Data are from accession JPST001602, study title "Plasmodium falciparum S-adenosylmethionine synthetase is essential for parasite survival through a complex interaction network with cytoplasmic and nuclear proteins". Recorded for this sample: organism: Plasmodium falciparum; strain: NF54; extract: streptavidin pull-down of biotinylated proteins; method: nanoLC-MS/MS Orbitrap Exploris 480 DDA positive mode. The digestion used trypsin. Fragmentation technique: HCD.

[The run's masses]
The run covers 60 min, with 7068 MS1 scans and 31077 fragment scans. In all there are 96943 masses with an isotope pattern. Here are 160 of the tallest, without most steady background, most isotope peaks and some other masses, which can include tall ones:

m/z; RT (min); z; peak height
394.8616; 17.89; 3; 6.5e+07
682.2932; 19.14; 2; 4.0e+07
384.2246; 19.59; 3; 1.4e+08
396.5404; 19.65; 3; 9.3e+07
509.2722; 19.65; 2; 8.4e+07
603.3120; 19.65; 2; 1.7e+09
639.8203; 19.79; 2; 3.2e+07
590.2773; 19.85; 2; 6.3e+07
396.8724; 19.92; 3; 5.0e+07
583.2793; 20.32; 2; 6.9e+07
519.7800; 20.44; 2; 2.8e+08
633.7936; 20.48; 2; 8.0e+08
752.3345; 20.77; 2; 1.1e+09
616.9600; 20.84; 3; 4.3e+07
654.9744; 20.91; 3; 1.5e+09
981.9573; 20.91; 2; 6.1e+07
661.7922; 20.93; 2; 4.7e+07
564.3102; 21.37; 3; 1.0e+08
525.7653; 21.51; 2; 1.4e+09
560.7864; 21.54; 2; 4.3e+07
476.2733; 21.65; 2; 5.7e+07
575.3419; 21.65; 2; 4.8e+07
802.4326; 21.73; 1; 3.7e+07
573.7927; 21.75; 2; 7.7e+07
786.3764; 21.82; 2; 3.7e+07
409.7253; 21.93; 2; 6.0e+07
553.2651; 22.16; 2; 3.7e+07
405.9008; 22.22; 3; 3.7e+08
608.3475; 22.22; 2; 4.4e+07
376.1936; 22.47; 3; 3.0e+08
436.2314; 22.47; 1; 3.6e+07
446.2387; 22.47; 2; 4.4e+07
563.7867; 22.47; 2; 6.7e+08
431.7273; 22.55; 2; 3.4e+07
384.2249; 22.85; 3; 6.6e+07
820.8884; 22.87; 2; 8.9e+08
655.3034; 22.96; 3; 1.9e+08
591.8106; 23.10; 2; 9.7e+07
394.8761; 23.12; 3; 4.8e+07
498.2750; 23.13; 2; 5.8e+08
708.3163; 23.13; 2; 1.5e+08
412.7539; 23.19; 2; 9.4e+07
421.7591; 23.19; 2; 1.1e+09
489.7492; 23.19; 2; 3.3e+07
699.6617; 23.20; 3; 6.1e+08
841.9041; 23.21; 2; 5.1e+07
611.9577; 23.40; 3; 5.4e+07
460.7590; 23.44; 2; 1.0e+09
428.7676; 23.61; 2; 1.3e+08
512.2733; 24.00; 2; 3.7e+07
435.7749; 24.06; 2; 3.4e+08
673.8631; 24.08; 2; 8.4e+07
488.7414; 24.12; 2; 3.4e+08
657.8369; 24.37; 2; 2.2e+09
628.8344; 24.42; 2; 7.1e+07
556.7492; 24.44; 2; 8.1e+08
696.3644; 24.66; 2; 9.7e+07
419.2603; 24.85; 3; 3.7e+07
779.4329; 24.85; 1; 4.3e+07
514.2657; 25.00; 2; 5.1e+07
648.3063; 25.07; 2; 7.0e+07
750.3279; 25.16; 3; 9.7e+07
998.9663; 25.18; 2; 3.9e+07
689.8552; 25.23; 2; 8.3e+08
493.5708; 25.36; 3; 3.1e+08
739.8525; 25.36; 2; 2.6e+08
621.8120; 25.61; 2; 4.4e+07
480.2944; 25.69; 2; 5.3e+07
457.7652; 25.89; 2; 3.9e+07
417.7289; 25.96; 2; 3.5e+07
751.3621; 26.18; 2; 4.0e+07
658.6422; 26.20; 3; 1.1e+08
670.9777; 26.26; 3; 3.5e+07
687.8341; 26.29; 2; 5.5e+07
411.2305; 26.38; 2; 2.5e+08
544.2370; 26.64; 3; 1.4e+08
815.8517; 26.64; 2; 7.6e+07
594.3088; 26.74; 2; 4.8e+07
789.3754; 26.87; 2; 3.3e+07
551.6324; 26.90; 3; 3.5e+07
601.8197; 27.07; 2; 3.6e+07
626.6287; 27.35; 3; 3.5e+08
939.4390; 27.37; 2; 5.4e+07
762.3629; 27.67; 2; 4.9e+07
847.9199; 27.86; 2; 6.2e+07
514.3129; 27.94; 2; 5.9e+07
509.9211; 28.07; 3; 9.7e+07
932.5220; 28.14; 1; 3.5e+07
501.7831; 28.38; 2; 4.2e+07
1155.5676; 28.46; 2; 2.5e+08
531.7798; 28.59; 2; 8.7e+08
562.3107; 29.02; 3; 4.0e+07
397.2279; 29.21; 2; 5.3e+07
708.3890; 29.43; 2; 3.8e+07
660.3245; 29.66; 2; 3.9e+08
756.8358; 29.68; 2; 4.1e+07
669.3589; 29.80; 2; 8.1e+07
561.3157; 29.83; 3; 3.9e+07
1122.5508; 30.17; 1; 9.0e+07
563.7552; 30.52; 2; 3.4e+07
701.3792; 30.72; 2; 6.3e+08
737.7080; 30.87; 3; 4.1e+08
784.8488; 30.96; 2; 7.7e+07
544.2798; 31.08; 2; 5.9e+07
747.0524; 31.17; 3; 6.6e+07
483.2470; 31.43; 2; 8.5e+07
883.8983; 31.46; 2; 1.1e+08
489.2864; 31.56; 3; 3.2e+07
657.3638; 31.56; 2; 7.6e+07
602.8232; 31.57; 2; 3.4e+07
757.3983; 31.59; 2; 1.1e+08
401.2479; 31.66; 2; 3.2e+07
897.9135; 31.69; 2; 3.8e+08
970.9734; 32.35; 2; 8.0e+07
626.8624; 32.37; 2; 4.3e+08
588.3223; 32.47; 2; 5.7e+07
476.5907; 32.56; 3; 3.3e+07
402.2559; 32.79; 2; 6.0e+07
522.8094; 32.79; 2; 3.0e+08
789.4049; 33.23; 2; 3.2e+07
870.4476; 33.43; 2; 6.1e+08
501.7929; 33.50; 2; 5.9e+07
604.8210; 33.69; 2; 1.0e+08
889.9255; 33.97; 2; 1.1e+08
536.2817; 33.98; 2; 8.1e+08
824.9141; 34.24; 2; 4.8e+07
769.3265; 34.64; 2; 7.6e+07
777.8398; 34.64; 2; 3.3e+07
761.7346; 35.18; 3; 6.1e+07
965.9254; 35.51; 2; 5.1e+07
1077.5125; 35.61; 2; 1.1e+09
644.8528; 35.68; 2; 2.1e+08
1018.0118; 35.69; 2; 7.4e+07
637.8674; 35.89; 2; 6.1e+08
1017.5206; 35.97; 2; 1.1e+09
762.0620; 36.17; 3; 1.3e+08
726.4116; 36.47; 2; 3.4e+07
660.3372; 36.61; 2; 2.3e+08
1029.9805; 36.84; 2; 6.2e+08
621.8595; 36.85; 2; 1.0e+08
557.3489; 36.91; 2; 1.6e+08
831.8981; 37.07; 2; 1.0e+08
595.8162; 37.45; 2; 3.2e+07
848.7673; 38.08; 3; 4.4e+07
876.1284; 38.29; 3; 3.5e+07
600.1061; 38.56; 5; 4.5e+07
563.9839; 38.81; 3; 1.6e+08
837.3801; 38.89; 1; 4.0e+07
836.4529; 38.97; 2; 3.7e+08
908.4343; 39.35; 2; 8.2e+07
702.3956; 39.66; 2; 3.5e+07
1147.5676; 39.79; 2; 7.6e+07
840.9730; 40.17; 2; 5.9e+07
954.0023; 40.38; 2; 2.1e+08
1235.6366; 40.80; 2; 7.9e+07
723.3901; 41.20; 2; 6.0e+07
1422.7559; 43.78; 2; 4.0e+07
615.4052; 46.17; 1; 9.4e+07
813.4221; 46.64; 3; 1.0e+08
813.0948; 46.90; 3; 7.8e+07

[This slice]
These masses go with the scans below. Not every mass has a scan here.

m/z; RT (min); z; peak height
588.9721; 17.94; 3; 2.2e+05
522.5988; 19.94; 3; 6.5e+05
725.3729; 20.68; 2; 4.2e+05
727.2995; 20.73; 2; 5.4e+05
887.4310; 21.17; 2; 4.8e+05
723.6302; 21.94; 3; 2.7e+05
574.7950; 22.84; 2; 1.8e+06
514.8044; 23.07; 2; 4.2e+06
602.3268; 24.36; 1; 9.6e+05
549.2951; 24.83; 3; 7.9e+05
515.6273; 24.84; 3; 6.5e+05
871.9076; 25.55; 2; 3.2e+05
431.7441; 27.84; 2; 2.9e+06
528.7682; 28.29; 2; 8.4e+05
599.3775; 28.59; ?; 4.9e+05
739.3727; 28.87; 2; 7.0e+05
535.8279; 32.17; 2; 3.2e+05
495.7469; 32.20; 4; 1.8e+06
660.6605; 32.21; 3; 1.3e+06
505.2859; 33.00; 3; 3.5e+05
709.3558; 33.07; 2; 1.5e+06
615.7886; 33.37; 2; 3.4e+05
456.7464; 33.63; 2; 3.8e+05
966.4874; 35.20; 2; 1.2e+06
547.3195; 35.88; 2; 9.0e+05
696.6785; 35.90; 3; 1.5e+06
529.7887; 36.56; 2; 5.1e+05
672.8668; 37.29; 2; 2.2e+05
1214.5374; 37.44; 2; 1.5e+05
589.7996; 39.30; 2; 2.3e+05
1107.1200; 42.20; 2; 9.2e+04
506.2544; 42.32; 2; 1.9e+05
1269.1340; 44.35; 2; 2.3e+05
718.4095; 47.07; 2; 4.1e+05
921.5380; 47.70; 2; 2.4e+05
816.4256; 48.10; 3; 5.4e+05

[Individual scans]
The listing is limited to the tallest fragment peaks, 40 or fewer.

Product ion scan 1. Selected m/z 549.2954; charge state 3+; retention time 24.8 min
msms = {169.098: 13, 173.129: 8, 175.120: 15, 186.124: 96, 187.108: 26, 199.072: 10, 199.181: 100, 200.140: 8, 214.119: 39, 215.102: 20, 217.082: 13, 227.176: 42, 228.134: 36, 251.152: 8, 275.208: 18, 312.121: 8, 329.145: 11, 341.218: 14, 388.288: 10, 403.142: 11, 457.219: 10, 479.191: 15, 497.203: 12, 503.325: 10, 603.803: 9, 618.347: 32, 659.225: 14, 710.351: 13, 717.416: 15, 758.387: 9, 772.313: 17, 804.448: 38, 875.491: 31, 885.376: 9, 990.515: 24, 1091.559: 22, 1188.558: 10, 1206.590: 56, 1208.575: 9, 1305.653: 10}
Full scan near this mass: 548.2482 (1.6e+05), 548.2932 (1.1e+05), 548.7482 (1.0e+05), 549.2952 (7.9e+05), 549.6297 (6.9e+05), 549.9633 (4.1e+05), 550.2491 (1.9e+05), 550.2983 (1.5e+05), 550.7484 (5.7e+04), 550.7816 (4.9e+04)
Peaks accounted for: y2 = 275.21, y3 = 388.29, y4 = 503.33, y5 = 618.35, y6 = 717.42, y7 = 804.45, y8 = 875.49, y9 = 990.52, y10 = 1091.56, y11 = 1206.59, y11²⁺ = 603.80, y12 = 1305.65, y13²⁺ = 710.35, b2 = 227.18, b3 = 341.22, y11-H2O = 1188.56, y14-NH3²⁺ = 758.39, a2 = 199.18, internal-SV-H2O = 169.10, internal-NV-CO = 186.12, internal-SV = 187.11, internal-DT-H2O = 199.07, internal-LN-CO = 200.14, internal-NV = 214.12, internal-VD = 215.10, internal-DT = 217.08, internal-LN = 228.13, internal-NVD = 329.15
Peptide: ILNVDTDASVDDIKK
Estimated confidence: 0.99

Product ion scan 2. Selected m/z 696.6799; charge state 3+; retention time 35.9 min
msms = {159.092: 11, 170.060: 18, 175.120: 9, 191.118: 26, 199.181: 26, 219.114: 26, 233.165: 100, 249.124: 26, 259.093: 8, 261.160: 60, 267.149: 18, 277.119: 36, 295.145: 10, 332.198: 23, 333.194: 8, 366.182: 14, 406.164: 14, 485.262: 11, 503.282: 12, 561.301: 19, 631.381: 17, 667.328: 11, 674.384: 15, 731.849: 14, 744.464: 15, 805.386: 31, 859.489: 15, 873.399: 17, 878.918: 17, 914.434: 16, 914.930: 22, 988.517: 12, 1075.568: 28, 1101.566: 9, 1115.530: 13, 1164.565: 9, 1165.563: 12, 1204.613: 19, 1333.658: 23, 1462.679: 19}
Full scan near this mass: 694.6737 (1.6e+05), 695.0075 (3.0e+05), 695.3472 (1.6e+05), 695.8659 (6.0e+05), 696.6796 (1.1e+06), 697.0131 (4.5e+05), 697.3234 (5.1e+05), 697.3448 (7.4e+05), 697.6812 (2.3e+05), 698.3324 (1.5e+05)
Peaks accounted for: y4 = 503.28, y5 = 631.38, y6 = 744.46, y7 = 859.49, y8 = 988.52, y9 = 1075.57, y10 = 1204.61, y11 = 1333.66, y11²⁺ = 667.33, y12 = 1462.68, y12²⁺ = 731.85, y13²⁺ = 805.39, y14²⁺ = 878.92, y15²⁺ = 914.43, b2 = 261.16, b3 = 332.20, y4-H2O = 485.26, a2 = 233.17, internal-FA-CO = 191.12, internal-FA = 219.11, internal-FE-CO = 249.12, internal-EE = 259.09, internal-FF-CO = 267.15, internal-FE = 277.12, internal-FF = 295.15, internal-FAF = 366.18, internal-FEE = 406.16, y15²⁺+i = 914.93
Peptide: LFAFFEEESEDIKEQVK
Estimated confidence: 0.99

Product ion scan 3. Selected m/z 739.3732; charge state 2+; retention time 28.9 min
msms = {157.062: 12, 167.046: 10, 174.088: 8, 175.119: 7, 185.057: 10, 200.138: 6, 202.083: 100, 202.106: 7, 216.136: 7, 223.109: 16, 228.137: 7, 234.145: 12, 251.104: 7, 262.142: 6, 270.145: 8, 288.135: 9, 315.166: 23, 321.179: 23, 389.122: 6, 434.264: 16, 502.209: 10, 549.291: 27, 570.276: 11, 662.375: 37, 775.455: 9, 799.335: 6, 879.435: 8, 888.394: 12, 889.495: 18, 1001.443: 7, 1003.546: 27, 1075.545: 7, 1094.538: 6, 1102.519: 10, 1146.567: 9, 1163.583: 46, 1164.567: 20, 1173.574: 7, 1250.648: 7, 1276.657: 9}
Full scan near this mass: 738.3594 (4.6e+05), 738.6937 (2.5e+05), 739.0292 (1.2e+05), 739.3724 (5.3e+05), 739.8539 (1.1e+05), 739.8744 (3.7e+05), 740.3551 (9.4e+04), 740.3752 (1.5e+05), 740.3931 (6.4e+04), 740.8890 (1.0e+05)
Peaks accounted for: y2 = 234.15, y3 = 321.18, y4 = 434.26, y5 = 549.29, y6 = 662.38, y7 = 775.46, y8 = 889.50, y9 = 1003.55, y10 = 1163.58, y11 = 1276.66, b2 = 202.08, b3 = 315.17, y2-H2O = 216.14, y10-NH3 = 1146.57, b2-NH3 = 185.06, b7-NH3 = 799.34, a2 = 174.09, internal-NI-CO = 200.14, internal-NI = 228.14, internal-C[+57.0215]NN = 389.12, internal-NIC[+57.0215]N = 502.21
Peptide: SNIC[+57.0215]NNIIDLSSK
Estimated confidence: 0.99

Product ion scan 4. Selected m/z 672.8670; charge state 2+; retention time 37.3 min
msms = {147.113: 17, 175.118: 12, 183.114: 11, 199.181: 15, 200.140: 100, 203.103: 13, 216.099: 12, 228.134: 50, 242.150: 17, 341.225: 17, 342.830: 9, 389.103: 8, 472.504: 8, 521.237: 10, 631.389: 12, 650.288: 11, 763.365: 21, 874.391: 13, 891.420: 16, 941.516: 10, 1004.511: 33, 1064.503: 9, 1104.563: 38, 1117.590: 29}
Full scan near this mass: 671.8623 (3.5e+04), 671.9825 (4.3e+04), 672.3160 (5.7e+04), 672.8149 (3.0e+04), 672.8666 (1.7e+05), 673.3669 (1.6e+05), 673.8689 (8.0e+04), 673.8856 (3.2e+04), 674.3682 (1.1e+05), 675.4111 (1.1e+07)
Peaks accounted for: y1 = 147.11, y4 = 521.24, y5 = 650.29, y6 = 763.37, y7 = 891.42, y8 = 1004.51, y9 = 1117.59, b2 = 228.13, b3 = 341.23, y7-NH3 = 874.39, a2 = 200.14, internal-LQ = 242.15
Peptide: NIILQIENEMK
Estimated confidence: 0.99

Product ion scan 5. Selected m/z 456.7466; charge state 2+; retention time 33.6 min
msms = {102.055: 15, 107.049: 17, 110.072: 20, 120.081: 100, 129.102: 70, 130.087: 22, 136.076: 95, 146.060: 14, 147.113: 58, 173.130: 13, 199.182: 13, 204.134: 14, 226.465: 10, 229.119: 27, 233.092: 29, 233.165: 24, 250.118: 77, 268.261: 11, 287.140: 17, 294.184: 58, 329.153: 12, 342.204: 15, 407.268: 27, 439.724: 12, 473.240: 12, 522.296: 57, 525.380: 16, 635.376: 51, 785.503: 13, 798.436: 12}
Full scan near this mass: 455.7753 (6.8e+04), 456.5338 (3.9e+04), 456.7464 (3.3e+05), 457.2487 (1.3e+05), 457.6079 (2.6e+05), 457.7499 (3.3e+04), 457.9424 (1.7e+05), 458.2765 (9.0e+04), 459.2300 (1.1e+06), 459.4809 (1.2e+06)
Peaks accounted for: y1 = 147.11, y2 = 294.18, y3 = 407.27, y4 = 522.30, y5 = 635.38, y6 = 798.44, y1-H2O = 129.10, y1-NH3 = 130.09, a2 = 250.12, internal-LD = 229.12, internal-LDI = 342.20, imm. F = 120.08, imm. Y = 136.08
Peptide: NYLDIFK
Estimated confidence: 0.99

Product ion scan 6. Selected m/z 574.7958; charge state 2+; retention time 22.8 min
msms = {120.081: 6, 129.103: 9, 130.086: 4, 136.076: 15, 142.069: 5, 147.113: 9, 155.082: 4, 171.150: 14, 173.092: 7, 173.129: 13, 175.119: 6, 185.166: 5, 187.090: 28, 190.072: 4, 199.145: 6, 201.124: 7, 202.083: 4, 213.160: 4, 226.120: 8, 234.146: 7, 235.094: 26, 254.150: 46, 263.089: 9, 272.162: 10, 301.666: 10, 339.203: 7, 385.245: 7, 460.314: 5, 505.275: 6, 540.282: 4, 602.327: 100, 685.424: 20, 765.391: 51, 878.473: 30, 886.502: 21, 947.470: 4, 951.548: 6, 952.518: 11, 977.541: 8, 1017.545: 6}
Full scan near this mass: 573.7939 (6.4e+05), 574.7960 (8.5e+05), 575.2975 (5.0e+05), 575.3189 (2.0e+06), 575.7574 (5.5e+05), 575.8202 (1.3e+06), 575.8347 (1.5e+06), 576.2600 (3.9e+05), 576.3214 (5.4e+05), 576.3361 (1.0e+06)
Peaks accounted for: y1 = 147.11, y2 = 234.15, y4 = 460.31, y6 = 685.42, y8 = 886.50, y9 = 1017.55, b2 = 263.09, y1-H2O = 129.10, y1-NH3 = 130.09, a2 = 235.09
Peptide: MMSNPQLISK
Estimated confidence: 0.99

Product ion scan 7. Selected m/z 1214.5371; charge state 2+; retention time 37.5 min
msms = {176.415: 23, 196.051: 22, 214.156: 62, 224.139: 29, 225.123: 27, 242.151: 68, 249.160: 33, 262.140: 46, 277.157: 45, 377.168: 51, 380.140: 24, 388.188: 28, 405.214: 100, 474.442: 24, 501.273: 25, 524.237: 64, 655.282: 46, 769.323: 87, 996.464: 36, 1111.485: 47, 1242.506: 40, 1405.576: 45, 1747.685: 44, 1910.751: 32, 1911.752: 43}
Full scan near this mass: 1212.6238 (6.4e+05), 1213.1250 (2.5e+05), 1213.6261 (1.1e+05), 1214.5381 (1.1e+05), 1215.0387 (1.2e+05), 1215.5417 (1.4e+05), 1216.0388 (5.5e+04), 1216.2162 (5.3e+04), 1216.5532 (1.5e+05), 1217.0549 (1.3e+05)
Peaks accounted for: y2 = 262.14, y3 = 377.17, y4 = 524.24, y5 = 655.28, y6 = 769.32, y8 = 996.46, y9 = 1111.49, y10 = 1242.51, y11 = 1405.58, y14 = 1747.69, y15 = 1910.75, b2 = 242.15, b3 = 405.21, b2-H2O = 224.14, b2-NH3 = 225.12, b3-NH3 = 388.19, b4-NH3 = 501.27, a2 = 214.16, internal-LY-CO = 249.16, internal-LY = 277.16, y15+i = 1911.75
Peptide: QLYLYNNNYMDNINMFDDK
Estimated confidence: 0.99

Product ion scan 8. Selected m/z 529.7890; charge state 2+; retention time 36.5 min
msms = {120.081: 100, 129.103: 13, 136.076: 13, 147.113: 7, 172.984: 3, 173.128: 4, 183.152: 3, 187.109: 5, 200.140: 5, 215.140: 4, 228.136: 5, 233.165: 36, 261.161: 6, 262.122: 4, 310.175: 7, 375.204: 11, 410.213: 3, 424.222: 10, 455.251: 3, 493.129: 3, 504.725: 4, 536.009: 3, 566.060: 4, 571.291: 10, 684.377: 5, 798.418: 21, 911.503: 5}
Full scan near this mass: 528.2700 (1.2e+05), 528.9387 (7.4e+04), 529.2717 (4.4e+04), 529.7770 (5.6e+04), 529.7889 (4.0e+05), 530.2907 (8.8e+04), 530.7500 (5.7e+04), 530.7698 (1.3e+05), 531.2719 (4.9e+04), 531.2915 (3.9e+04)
Peaks accounted for: y1 = 147.11, y2 = 310.18, y3 = 424.22, y4 = 571.29, y5 = 684.38, y6 = 798.42, y7 = 911.50, b2 = 261.16, b3 = 375.20, y1-H2O = 129.10, a2 = 233.17, internal-LN-CO = 200.14, internal-LN = 228.14, internal-FN = 262.12, imm. F = 120.08, imm. Y = 136.08
Peptide: FLNLFNYK
Estimated confidence: 0.98

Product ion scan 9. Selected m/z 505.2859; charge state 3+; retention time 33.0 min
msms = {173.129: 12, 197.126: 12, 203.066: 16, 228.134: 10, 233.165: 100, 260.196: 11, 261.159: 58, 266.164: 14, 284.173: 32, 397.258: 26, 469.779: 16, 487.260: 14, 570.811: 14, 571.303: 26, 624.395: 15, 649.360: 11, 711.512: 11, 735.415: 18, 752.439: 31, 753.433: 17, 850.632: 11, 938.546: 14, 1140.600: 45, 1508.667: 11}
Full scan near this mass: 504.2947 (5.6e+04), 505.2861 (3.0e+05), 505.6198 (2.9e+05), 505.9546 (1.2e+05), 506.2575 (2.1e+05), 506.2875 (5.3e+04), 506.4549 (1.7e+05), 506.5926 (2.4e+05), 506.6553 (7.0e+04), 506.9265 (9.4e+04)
Peaks accounted for: y2 = 284.17, y3 = 397.26, y5 = 624.40, y6 = 752.44, y8 = 938.55, y8²⁺ = 469.78, y10 = 1140.60, y10²⁺ = 570.81, b2 = 261.16, y2-H2O = 266.16, y6-NH3 = 735.42, a2 = 233.17, internal-SD = 203.07, internal-VQ = 228.13
Peptide: IFISDSVQNILHK
Estimated confidence: 0.99

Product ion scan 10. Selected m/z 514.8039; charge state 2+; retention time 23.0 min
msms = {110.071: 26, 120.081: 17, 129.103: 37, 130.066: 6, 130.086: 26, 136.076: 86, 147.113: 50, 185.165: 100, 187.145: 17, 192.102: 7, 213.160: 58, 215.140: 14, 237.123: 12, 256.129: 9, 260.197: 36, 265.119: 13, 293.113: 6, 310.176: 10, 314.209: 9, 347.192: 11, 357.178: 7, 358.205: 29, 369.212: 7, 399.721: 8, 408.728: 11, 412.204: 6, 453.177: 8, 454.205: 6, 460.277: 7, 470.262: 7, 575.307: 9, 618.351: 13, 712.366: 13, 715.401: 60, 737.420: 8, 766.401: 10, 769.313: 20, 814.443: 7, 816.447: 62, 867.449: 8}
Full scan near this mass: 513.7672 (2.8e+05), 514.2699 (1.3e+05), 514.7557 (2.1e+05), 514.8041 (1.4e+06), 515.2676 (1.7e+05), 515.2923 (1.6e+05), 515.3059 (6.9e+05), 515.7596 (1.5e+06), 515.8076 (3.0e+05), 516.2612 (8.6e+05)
Peaks accounted for: y1 = 147.11, y3 = 347.19, y4 = 460.28, y6 = 618.35, y7 = 715.40, y7²⁺ = 358.21, y8 = 816.45, y8²⁺ = 408.73, b2 = 213.16, b3 = 314.21, y1-H2O = 129.10, y1-NH3 = 130.09, y8-H2O²⁺ = 399.72, a2 = 185.17, internal-IT-CO = 187.15, internal-IT = 215.14, internal-PSA = 256.13, internal-TPSA = 357.18, internal-PSAI = 369.21
Peptide: VITPSAIAEK
Estimated confidence: 0.99

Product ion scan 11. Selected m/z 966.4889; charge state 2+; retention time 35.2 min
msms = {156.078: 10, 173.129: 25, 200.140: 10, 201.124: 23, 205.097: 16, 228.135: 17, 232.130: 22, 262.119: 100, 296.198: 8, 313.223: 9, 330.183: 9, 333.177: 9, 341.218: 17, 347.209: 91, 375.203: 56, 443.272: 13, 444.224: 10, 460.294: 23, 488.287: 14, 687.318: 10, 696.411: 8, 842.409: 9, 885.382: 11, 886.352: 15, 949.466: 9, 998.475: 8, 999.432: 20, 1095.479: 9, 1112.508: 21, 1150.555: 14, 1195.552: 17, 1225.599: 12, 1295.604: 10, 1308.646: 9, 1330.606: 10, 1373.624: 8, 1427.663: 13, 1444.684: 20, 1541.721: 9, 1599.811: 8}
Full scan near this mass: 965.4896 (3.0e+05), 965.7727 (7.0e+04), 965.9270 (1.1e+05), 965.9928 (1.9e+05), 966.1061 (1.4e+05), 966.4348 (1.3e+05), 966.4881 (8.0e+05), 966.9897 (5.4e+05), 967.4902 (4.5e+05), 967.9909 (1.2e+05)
Peaks accounted for: y2 = 232.13, y3 = 333.18, y6 = 696.41, y12 = 1444.68, b2 = 205.10, b3 = 262.12, b4 = 375.20, b5 = 488.29, b12 = 1373.62, b12²⁺ = 687.32, y12-NH3 = 1427.66, b15-NH3²⁺ = 842.41, a4 = 347.21, a5 = 460.29, internal-TV-CO = 173.13, internal-IN-CO = 200.14, internal-TV = 201.12, internal-IN = 228.14, internal-LIN = 341.22
Peptide: FGGLINNQDYNHLLTVN
Estimated confidence: 0.99

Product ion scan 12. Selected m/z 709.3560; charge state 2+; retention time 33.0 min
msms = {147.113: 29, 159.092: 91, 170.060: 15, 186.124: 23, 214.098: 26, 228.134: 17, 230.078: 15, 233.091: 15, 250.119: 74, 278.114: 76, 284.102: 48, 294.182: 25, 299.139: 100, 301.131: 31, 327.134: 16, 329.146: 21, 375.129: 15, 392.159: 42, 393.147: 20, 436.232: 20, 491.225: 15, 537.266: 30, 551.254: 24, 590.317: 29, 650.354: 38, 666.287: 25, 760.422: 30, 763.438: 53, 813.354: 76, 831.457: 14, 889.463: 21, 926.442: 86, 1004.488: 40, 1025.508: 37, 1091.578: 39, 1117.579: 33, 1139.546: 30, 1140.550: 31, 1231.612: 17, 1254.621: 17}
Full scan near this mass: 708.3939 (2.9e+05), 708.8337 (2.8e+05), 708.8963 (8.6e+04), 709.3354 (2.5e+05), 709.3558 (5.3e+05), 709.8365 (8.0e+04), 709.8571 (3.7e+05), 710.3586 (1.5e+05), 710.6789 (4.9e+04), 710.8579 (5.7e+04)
Peaks accounted for: y1 = 147.11, y2 = 294.18, y4 = 537.27, y5 = 650.35, y6 = 763.44, y9 = 1091.58, b2 = 327.13, a2 = 299.14, internal-DNV = 329.15
Peptide: YYDNVIINEFK
Estimated confidence: 0.99
Likely interfering peptide: NYNVLFDDNFR/2 at m/z 708.83, with b2 = 278.11, b3 = 392.16, y3 = 436.23, b4 = 491.23, y5 = 666.29, y6 = 813.35, y7 = 926.44, y8 = 1025.51, y9 = 1139.55

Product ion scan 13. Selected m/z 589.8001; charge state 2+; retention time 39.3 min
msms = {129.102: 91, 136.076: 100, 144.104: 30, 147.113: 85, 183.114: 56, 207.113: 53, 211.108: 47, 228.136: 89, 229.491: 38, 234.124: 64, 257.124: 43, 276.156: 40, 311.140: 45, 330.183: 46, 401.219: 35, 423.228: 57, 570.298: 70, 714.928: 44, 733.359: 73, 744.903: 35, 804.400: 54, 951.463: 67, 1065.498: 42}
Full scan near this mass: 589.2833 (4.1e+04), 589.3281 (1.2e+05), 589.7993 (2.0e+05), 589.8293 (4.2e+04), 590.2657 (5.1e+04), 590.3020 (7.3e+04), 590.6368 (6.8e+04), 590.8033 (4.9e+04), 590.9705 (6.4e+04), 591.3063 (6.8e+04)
Peaks accounted for: y1 = 147.11, y2 = 276.16, y3 = 423.23, y4 = 570.30, y5 = 733.36, y6 = 804.40, y7 = 951.46, y8 = 1065.50, b2 = 228.14, y1-H2O = 129.10, b2-NH3 = 211.11, internal-YF = 311.14, imm. Y = 136.08
Peptide: LNFAYFFEK
Estimated confidence: 0.99

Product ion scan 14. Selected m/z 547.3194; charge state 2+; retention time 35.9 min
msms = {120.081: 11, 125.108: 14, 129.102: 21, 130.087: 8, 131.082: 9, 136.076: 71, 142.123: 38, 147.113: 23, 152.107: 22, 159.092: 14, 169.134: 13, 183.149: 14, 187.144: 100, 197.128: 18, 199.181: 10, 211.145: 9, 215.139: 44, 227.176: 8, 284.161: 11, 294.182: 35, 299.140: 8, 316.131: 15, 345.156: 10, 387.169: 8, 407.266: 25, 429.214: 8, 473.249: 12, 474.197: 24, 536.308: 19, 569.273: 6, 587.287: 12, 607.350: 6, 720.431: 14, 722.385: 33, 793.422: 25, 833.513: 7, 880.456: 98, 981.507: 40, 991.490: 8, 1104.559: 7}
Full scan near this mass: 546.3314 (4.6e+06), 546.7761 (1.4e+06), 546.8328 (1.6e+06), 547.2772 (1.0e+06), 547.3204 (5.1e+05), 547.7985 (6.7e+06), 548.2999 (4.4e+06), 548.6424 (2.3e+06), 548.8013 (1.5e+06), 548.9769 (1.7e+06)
Peaks accounted for: y1 = 147.11, y5 = 607.35, y6 = 720.43, y7 = 833.51, y1-H2O = 129.10, y1-NH3 = 130.09, imm. F = 120.08, imm. Y = 136.08
Peptide: YPIIIAFEK
Estimated confidence: 0.85
Likely interfering peptide: LTSAWELFK/2 at m/z 547.80, with b2 = 215.14, y2 = 294.18, y3 = 407.27, y4 = 536.31, y5 = 722.39, y6 = 793.42, y7 = 880.46, y8 = 981.51

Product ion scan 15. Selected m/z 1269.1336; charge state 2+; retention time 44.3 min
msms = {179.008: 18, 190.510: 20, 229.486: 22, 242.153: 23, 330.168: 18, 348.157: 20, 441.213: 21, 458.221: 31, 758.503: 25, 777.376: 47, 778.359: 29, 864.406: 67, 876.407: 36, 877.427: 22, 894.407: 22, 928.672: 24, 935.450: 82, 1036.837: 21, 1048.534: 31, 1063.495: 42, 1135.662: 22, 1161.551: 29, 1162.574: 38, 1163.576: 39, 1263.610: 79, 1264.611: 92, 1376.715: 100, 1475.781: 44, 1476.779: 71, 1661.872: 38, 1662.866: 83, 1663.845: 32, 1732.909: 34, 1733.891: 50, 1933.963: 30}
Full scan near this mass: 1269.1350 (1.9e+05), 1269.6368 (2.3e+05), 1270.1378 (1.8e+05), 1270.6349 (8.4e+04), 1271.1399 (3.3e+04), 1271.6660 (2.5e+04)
Peaks accounted for: y7 = 777.38, y8 = 864.41, y9 = 935.45, y10 = 1048.53, y11 = 1162.57, y12 = 1263.61, y13 = 1376.72, y14 = 1475.78, y15 = 1661.87, y16 = 1732.91, b3 = 330.17, b4 = 458.22, b8 = 876.41, b10 = 1161.55, internal-LQ = 242.15, internal-FEA = 348.16, y11+i = 1163.58, y12+i = 1264.61, y14+i = 1476.78
Peptide: TDLQFEAAWVITNIASGSQEQTK
Estimated confidence: 0.99

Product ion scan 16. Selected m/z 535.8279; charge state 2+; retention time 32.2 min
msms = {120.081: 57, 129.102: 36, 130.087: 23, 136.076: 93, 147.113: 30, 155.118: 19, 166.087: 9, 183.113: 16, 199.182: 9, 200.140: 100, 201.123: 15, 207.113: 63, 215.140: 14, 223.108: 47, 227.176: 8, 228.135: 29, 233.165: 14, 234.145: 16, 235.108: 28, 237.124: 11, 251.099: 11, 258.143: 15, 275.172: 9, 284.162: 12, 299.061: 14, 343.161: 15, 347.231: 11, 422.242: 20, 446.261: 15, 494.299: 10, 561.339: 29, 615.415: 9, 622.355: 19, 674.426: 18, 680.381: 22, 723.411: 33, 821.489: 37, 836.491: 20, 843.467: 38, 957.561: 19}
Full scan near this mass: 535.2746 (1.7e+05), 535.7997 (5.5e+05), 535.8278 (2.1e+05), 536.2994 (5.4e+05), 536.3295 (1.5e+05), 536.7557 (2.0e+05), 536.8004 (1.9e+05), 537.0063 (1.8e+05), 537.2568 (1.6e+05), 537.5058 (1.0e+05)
Peaks accounted for: y1 = 147.11, y5 = 615.42, y8 = 957.56, b2 = 228.14, b3 = 343.16, y1-H2O = 129.10, y1-NH3 = 130.09, y2-H2O = 258.14, a2 = 200.14
Peptide: INDIILLEK
Estimated confidence: 0.40
Other possibilities: INDLLIIEK 0.40
I/L variants: identical fragment masses.

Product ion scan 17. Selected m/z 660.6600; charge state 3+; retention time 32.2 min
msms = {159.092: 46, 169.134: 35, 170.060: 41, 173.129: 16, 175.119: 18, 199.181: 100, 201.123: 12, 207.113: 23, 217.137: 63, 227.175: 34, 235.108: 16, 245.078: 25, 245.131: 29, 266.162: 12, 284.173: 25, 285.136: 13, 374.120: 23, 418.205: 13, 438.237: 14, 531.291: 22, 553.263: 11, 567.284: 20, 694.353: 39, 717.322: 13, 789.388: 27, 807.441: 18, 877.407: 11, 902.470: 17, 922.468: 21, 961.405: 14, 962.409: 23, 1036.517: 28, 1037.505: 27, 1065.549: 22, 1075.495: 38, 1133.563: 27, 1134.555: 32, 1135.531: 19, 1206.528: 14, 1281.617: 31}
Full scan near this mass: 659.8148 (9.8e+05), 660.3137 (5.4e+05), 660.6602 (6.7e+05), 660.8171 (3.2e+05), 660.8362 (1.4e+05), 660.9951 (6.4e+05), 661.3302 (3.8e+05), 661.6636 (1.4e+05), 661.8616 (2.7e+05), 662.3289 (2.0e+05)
Peaks accounted for: y2 = 284.17, y6 = 789.39, y7 = 902.47, y8 = 1065.55, y10 = 1281.62, y14²⁺ = 877.41, b2 = 227.18, y2-H2O = 266.16, a2 = 199.18, internal-EDE = 374.12
Peptide: LLEDEVSEYIFDKDHK
Estimated confidence: 0.90
Likely interfering peptide: WPNDLYLQDR/2 at m/z 660.33, with y1 = 175.12, y3 = 418.21, y4 = 531.29, y5 = 694.35, y6 = 807.44, y7 = 922.47, y8 = 1036.52, y9 = 1133.56

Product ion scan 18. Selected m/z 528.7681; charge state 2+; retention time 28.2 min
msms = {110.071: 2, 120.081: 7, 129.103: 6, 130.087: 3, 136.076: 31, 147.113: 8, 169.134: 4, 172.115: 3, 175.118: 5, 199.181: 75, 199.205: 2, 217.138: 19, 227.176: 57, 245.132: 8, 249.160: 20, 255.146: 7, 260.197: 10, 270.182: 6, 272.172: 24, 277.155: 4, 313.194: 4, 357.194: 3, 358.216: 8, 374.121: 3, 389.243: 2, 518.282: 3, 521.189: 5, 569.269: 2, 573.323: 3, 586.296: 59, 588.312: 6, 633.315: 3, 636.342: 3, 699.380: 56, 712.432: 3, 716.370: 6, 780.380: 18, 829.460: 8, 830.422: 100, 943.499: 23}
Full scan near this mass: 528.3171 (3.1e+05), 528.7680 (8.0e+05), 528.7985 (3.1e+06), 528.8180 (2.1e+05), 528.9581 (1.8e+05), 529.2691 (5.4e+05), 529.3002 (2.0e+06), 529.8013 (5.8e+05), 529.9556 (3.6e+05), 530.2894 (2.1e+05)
Peaks accounted for: y1 = 147.11, y2 = 260.20, y3 = 389.24, y4 = 518.28, y5 = 633.32, y6 = 780.38, b2 = 277.16, y1-H2O = 129.10, y1-NH3 = 130.09, a2 = 249.16, imm. F = 120.08, imm. Y = 136.08
Peptide: LYFDEEIK
Estimated confidence: 0.99

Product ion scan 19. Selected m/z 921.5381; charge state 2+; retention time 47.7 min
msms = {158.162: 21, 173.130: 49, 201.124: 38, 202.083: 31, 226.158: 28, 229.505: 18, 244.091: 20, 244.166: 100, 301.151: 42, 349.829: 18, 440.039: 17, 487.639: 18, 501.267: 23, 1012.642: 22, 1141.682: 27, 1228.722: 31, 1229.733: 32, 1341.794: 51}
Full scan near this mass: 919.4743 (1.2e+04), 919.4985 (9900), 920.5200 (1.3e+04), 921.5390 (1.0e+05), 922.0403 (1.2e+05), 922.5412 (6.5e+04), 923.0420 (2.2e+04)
Peaks accounted for: y2 = 244.17, y9 = 1012.64, y10 = 1141.68, y11 = 1228.72, y12 = 1341.79, b2 = 201.12, b5 = 501.27, y2-H2O = 226.16, a2 = 173.13, internal-SN = 202.08, internal-VSN = 301.15, y11+i = 1229.73
Peptide: TVSNVLSETIQSILIPK
Estimated confidence: 0.90

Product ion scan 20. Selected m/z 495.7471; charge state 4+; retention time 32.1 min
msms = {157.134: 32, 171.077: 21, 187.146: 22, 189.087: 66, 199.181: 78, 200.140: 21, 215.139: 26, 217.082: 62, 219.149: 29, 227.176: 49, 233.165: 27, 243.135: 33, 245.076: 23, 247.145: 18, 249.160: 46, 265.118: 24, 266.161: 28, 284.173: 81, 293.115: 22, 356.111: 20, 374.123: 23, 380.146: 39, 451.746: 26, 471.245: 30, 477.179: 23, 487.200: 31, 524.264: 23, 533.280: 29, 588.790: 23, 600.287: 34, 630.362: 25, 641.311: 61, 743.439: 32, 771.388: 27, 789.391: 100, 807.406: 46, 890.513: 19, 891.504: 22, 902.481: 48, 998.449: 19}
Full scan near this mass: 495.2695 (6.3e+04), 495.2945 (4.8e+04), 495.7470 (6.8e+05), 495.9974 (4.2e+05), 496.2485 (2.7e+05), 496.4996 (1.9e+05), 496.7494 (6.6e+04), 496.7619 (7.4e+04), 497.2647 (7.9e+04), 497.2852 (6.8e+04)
The same neutral mass as scan 17, in a different charge state and at about the same time. Recurring here: scan 17's b2, y2, y6 and y7.
Peaks accounted for: y2 = 284.17, y6 = 789.39, y7 = 902.48, y7²⁺ = 451.75, y8²⁺ = 533.28, y10²⁺ = 641.31, b2 = 227.18, b4 = 471.25, b5 = 600.29, y2-H2O = 266.16, y6-H2O = 771.39, y8-H2O²⁺ = 524.26, y9-H2O²⁺ = 588.79, a2 = 199.18, internal-SE-CO = 189.09, internal-LE-CO = 215.14, internal-SE = 217.08, internal-LE = 243.14, internal-ED = 245.08, internal-EY-CO = 265.12, internal-EY = 293.12, internal-EDE-H2O = 356.11, internal-EDE = 374.12, internal-SEY = 380.15
Peptide: LLEDEVSEYIFDKDHK
Estimated confidence: 0.99

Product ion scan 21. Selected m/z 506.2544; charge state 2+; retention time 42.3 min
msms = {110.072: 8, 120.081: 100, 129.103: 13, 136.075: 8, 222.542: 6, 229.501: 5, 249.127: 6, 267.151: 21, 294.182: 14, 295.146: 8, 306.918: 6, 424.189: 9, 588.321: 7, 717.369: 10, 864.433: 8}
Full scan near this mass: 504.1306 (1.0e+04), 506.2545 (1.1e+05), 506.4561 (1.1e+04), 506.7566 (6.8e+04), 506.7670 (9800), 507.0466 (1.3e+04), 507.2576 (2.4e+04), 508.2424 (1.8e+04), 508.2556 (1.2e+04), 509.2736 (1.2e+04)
Peaks accounted for: y2 = 294.18, y4 = 588.32, y5 = 717.37, y6 = 864.43, b2 = 295.15, b3 = 424.19, y1-H2O = 129.10, a2 = 267.15, imm. F = 120.08
Peptide: FFEFFFK
Estimated confidence: 0.99

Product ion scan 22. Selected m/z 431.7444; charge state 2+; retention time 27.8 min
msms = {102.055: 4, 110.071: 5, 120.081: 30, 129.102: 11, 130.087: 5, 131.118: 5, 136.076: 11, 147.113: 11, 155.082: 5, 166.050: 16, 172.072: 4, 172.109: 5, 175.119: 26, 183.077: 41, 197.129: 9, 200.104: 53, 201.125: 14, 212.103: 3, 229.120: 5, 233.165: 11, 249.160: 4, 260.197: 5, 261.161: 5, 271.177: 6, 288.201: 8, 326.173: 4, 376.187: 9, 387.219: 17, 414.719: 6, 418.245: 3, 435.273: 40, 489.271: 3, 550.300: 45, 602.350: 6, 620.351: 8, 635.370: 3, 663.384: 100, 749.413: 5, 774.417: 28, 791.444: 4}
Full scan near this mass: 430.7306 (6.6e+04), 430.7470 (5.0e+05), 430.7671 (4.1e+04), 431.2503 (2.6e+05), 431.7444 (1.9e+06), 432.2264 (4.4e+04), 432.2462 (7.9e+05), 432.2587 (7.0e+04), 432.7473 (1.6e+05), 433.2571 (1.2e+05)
Peaks accounted for: y1 = 175.12, y2 = 288.20, y3 = 435.27, y4 = 550.30, y5 = 663.38, y6 = 791.44, b2 = 200.10, y2-NH3 = 271.18, y3-NH3 = 418.25, y6-NH3 = 774.42, y6-H2O²⁺ = 387.22, b2-NH3 = 183.08, a2 = 172.11, internal-LD-CO = 201.13, internal-LD = 229.12, internal-FI-CO = 233.17, internal-FI = 261.16, internal-LDF = 376.19, internal-LDFI = 489.27, imm. F = 120.08
Peptide: AQLDFIR
Estimated confidence: 0.99

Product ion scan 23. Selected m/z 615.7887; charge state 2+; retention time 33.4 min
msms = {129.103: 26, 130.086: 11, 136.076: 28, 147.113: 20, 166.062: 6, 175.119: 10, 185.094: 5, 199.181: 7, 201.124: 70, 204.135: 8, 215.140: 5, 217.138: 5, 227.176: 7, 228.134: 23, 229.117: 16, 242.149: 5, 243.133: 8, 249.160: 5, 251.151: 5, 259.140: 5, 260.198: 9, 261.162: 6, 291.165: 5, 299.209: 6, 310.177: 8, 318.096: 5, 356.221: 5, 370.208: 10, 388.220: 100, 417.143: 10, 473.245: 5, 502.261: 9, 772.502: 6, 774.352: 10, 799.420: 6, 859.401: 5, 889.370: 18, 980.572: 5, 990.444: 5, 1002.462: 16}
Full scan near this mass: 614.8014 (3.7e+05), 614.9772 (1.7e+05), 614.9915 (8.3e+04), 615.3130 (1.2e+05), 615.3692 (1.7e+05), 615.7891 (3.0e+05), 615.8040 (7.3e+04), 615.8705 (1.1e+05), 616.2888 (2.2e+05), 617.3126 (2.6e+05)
Peaks accounted for: y1 = 147.11, y2 = 310.18, y3 = 473.25, y5 = 774.35, y6 = 889.37, y7 = 1002.46, b2 = 229.12, y1-H2O = 129.10, y1-NH3 = 130.09, a2 = 201.12, internal-DWD = 417.14, imm. Y = 136.08
Peptide: DIIDWDYYK
Estimated confidence: 0.99

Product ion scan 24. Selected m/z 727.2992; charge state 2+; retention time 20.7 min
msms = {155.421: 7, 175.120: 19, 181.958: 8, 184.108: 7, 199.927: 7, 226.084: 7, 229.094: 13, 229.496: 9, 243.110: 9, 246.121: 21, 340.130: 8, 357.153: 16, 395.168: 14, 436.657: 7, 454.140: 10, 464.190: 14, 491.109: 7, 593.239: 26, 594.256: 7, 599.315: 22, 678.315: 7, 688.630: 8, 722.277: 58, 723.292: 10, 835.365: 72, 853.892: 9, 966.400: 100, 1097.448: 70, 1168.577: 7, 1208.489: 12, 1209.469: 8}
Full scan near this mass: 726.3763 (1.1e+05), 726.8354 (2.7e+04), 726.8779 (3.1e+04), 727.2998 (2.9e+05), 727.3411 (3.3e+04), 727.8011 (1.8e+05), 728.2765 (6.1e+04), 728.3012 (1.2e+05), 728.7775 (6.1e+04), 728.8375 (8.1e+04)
Peaks accounted for: y1 = 175.12, y3 = 464.19, y4 = 593.24, y5 = 722.28, y6 = 835.37, y7 = 966.40, y8 = 1097.45, b3 = 229.09, b4 = 357.15, y9-NH3 = 1208.49, b4-NH3 = 340.13, internal-NQ = 243.11
Peptide: GGNQMMIEEC[+57.0215]ER
Estimated confidence: 0.99

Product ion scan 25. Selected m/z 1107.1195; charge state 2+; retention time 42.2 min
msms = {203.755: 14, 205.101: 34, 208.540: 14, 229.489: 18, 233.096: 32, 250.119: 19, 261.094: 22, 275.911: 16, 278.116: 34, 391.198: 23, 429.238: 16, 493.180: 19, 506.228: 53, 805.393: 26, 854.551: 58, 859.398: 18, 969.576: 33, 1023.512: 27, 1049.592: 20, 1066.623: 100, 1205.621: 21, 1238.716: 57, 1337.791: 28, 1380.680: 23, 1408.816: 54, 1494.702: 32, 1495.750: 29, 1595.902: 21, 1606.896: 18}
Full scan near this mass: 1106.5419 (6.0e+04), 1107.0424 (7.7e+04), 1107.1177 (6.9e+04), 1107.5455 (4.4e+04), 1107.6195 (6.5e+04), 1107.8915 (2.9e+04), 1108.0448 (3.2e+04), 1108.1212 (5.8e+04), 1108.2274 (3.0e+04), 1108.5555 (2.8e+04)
Peaks accounted for: y8 = 854.55, y9 = 969.58, y10 = 1066.62, y12 = 1238.72, y13 = 1337.79, y14 = 1408.82, b2 = 278.12, b3 = 391.20, b4 = 506.23, b7 = 805.39, y10-NH3 = 1049.59, a2 = 250.12, internal-IDIS = 429.24
Peptide: NYIDISVAVATPN[+0.9840]GLTVPVIR
Estimated confidence: 0.90

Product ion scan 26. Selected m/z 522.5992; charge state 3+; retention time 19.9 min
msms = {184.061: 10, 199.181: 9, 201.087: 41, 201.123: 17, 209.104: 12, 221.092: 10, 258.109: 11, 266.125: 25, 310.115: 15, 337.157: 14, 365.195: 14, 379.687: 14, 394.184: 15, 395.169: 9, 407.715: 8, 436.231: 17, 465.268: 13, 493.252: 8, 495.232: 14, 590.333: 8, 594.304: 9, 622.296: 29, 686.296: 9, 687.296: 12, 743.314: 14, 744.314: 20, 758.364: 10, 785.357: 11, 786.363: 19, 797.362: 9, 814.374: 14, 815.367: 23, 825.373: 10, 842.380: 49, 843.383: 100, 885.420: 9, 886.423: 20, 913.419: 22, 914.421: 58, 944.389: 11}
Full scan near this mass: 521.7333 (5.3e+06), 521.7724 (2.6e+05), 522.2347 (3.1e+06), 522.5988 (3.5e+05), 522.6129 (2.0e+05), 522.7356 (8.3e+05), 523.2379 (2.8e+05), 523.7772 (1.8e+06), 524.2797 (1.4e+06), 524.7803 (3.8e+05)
Peaks accounted for: b3 = 365.20, b4 = 493.25, b5 = 622.30, b6 = 785.36, a5 = 594.30
Peptide: NHLQEYKIFNM[+15.9949]I
Estimated confidence: 0.55

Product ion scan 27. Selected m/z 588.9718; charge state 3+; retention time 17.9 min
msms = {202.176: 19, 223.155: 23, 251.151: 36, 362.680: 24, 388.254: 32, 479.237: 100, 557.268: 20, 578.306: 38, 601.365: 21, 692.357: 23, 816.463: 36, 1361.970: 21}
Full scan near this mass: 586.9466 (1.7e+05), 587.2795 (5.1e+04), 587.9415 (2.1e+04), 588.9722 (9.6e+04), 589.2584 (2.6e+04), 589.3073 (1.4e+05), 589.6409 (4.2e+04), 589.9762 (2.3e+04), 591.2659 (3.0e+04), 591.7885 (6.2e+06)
Peaks accounted for: y3 = 388.25, y5 = 601.37, y7 = 816.46, b2 = 251.15, b4 = 479.24, b5 = 578.31, b6 = 692.36, a2 = 223.16
Peptide: HINNVNEQNTNVQIK
Estimated confidence: 0.99

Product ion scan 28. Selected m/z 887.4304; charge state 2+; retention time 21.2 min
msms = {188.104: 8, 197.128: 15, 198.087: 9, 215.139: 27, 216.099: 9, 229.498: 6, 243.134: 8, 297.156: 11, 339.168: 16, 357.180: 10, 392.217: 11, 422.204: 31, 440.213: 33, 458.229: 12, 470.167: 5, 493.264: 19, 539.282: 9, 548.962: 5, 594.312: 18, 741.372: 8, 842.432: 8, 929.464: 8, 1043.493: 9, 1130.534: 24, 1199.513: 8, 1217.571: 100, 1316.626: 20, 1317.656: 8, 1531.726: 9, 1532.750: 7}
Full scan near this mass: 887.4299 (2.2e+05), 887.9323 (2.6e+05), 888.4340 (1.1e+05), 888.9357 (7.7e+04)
Peaks accounted for: y4 = 392.22, y5 = 493.26, y6 = 594.31, y7 = 741.37, y8 = 842.43, y9 = 929.46, y10 = 1043.49, y11 = 1130.53, y12 = 1217.57, y13 = 1316.63, y15 = 1531.73, b2 = 243.13, b3 = 357.18, b4 = 458.23, b3-H2O = 339.17, b4-H2O = 440.21, b5-H2O = 539.28, a2 = 215.14, internal-NT-CO = 188.10, internal-NT-H2O = 198.09, internal-NT = 216.10
Peptide: EINTVSSNSTFTTGSTK
Estimated confidence: 0.99

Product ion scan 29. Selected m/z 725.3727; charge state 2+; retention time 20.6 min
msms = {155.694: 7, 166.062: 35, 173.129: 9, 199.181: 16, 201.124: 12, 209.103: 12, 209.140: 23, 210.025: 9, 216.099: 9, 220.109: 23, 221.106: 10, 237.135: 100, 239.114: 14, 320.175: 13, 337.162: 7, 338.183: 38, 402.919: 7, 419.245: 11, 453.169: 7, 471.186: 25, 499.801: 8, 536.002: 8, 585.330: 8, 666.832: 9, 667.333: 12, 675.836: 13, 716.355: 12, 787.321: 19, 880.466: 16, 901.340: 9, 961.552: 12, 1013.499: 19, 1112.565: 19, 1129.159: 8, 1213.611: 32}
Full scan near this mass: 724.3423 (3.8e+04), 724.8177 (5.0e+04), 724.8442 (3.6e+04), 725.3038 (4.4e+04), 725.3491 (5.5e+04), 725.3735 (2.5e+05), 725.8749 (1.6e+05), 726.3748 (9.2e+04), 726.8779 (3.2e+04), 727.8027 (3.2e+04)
Peaks accounted for: y4 = 471.19, y7 = 787.32, y9 = 1013.50, y10 = 1112.57, y11 = 1213.61, y12²⁺ = 675.84, b2 = 237.14, b3 = 338.18, y4-H2O = 453.17, y12-H2O²⁺ = 666.83, y12-NH3²⁺ = 667.33, b3-H2O = 320.18, b4-H2O = 419.25, b9-H2O = 961.55, b11-H2O²⁺ = 585.33, a2 = 209.14, p-H2O²⁺ = 716.36, internal-TV-CO = 173.13, internal-TV = 201.12, internal-HA = 209.10, internal-HT-H2O = 221.11, internal-HT = 239.11, internal-QHA = 337.16
Peptide: VHTVLISTQHAED
Estimated confidence: 0.99

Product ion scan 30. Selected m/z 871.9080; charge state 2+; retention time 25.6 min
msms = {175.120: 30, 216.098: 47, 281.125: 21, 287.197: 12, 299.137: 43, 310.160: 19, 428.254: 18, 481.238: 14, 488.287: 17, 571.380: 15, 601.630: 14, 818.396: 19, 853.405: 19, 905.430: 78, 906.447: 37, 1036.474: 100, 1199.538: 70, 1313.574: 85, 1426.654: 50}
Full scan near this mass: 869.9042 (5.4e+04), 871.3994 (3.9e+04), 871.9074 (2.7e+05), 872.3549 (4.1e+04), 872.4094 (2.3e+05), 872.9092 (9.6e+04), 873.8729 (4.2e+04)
Peaks accounted for: y1 = 175.12, y4 = 488.29, y7 = 818.40, y8 = 905.43, y9 = 1036.47, y10 = 1199.54, y11 = 1313.57, y12 = 1426.65, b2 = 216.10, b3-H2O = 299.14
Peptide: NTTLNYMSSNEELAR
Estimated confidence: 0.99

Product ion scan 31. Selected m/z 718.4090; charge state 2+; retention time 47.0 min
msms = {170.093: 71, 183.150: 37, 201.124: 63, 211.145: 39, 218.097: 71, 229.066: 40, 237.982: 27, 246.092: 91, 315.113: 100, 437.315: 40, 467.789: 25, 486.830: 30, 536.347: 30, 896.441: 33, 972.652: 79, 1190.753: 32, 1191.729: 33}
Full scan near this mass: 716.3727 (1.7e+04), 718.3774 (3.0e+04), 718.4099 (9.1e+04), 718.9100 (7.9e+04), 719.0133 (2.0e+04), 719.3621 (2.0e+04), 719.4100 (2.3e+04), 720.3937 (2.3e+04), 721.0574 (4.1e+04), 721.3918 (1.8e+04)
Peaks accounted for: y4 = 536.35, y8 = 972.65, y8²⁺ = 486.83, b2 = 246.09, b2-NH3 = 229.07, b3-H2O = 315.11, a2 = 218.10, internal-PI-CO = 183.15, internal-PI = 211.15, internal-PIII = 437.32
Peptide: NMSMPIIIYLIK
Estimated confidence: 0.90

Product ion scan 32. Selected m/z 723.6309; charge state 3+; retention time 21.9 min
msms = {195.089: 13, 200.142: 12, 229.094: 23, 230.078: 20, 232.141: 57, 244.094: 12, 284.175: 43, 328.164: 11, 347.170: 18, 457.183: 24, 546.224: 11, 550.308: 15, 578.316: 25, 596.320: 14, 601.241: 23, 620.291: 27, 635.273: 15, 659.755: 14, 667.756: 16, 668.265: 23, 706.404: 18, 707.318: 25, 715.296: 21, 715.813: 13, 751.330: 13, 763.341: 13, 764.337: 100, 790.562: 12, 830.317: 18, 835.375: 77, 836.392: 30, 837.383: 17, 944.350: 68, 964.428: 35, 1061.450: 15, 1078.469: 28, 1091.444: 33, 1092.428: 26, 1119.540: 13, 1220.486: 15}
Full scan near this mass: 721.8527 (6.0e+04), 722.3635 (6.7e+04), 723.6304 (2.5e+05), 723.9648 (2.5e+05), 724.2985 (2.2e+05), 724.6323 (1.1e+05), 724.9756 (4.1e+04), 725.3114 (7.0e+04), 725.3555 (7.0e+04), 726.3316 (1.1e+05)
Peaks accounted for: y2 = 232.14, y3 = 347.17, y5 = 620.29, y6 = 707.32, y7 = 764.34, y8 = 835.38, y9 = 964.43, y10 = 1078.47, b2 = 195.09, b4 = 457.18, b4²⁺ = 229.09, b6 = 601.24, b9 = 830.32, b10 = 944.35, b13²⁺ = 667.76, y10-NH3 = 1061.45, internal-DN = 230.08, internal-NE = 244.09
Peptide: HGFDGSGGDNFNEAGSC[+57.0215]IDGR
Estimated confidence: 0.99

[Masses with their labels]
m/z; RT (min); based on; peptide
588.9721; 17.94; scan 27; HINNVNEQNTNVQIK
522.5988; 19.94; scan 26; NHLQEYKIFNM[+15.9949]I (uncertain)
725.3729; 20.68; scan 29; VHTVLISTQHAED
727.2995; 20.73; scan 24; GGNQMMIEEC[+57.0215]ER
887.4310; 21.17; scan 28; EINTVSSNSTFTTGSTK
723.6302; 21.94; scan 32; HGFDGSGGDNFNEAGSC[+57.0215]IDGR
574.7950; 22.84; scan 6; MMSNPQLISK
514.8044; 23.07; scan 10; VITPSAIAEK
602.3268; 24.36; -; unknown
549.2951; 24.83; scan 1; ILNVDTDASVDDIKK
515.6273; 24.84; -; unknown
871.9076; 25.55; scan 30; NTTLNYMSSNEELAR
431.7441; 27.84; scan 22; AQLDFIR
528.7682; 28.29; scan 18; LYFDEEIK
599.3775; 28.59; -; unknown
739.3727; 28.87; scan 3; SNIC[+57.0215]NNIIDLSSK
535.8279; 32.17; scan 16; INDIILLEK (only a guess)
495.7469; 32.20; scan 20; LLEDEVSEYIFDKDHK
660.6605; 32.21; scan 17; LLEDEVSEYIFDKDHK
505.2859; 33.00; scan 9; IFISDSVQNILHK
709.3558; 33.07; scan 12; YYDNVIINEFK
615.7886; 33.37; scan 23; DIIDWDYYK
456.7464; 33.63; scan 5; NYLDIFK
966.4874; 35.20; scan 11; FGGLINNQDYNHLLTVN
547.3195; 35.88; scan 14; YPIIIAFEK
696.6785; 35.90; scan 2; LFAFFEEESEDIKEQVK
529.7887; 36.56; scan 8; FLNLFNYK
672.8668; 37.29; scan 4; NIILQIENEMK
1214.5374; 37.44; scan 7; QLYLYNNNYMDNINMFDDK
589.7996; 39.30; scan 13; LNFAYFFEK
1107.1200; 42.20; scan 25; NYIDISVAVATPN[+0.9840]GLTVPVIR
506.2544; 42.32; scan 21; FFEFFFK
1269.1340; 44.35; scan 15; TDLQFEAAWVITNIASGSQEQTK
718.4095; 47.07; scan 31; NMSMPIIIYLIK
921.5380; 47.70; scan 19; TVSNVLSETIQSILIPK
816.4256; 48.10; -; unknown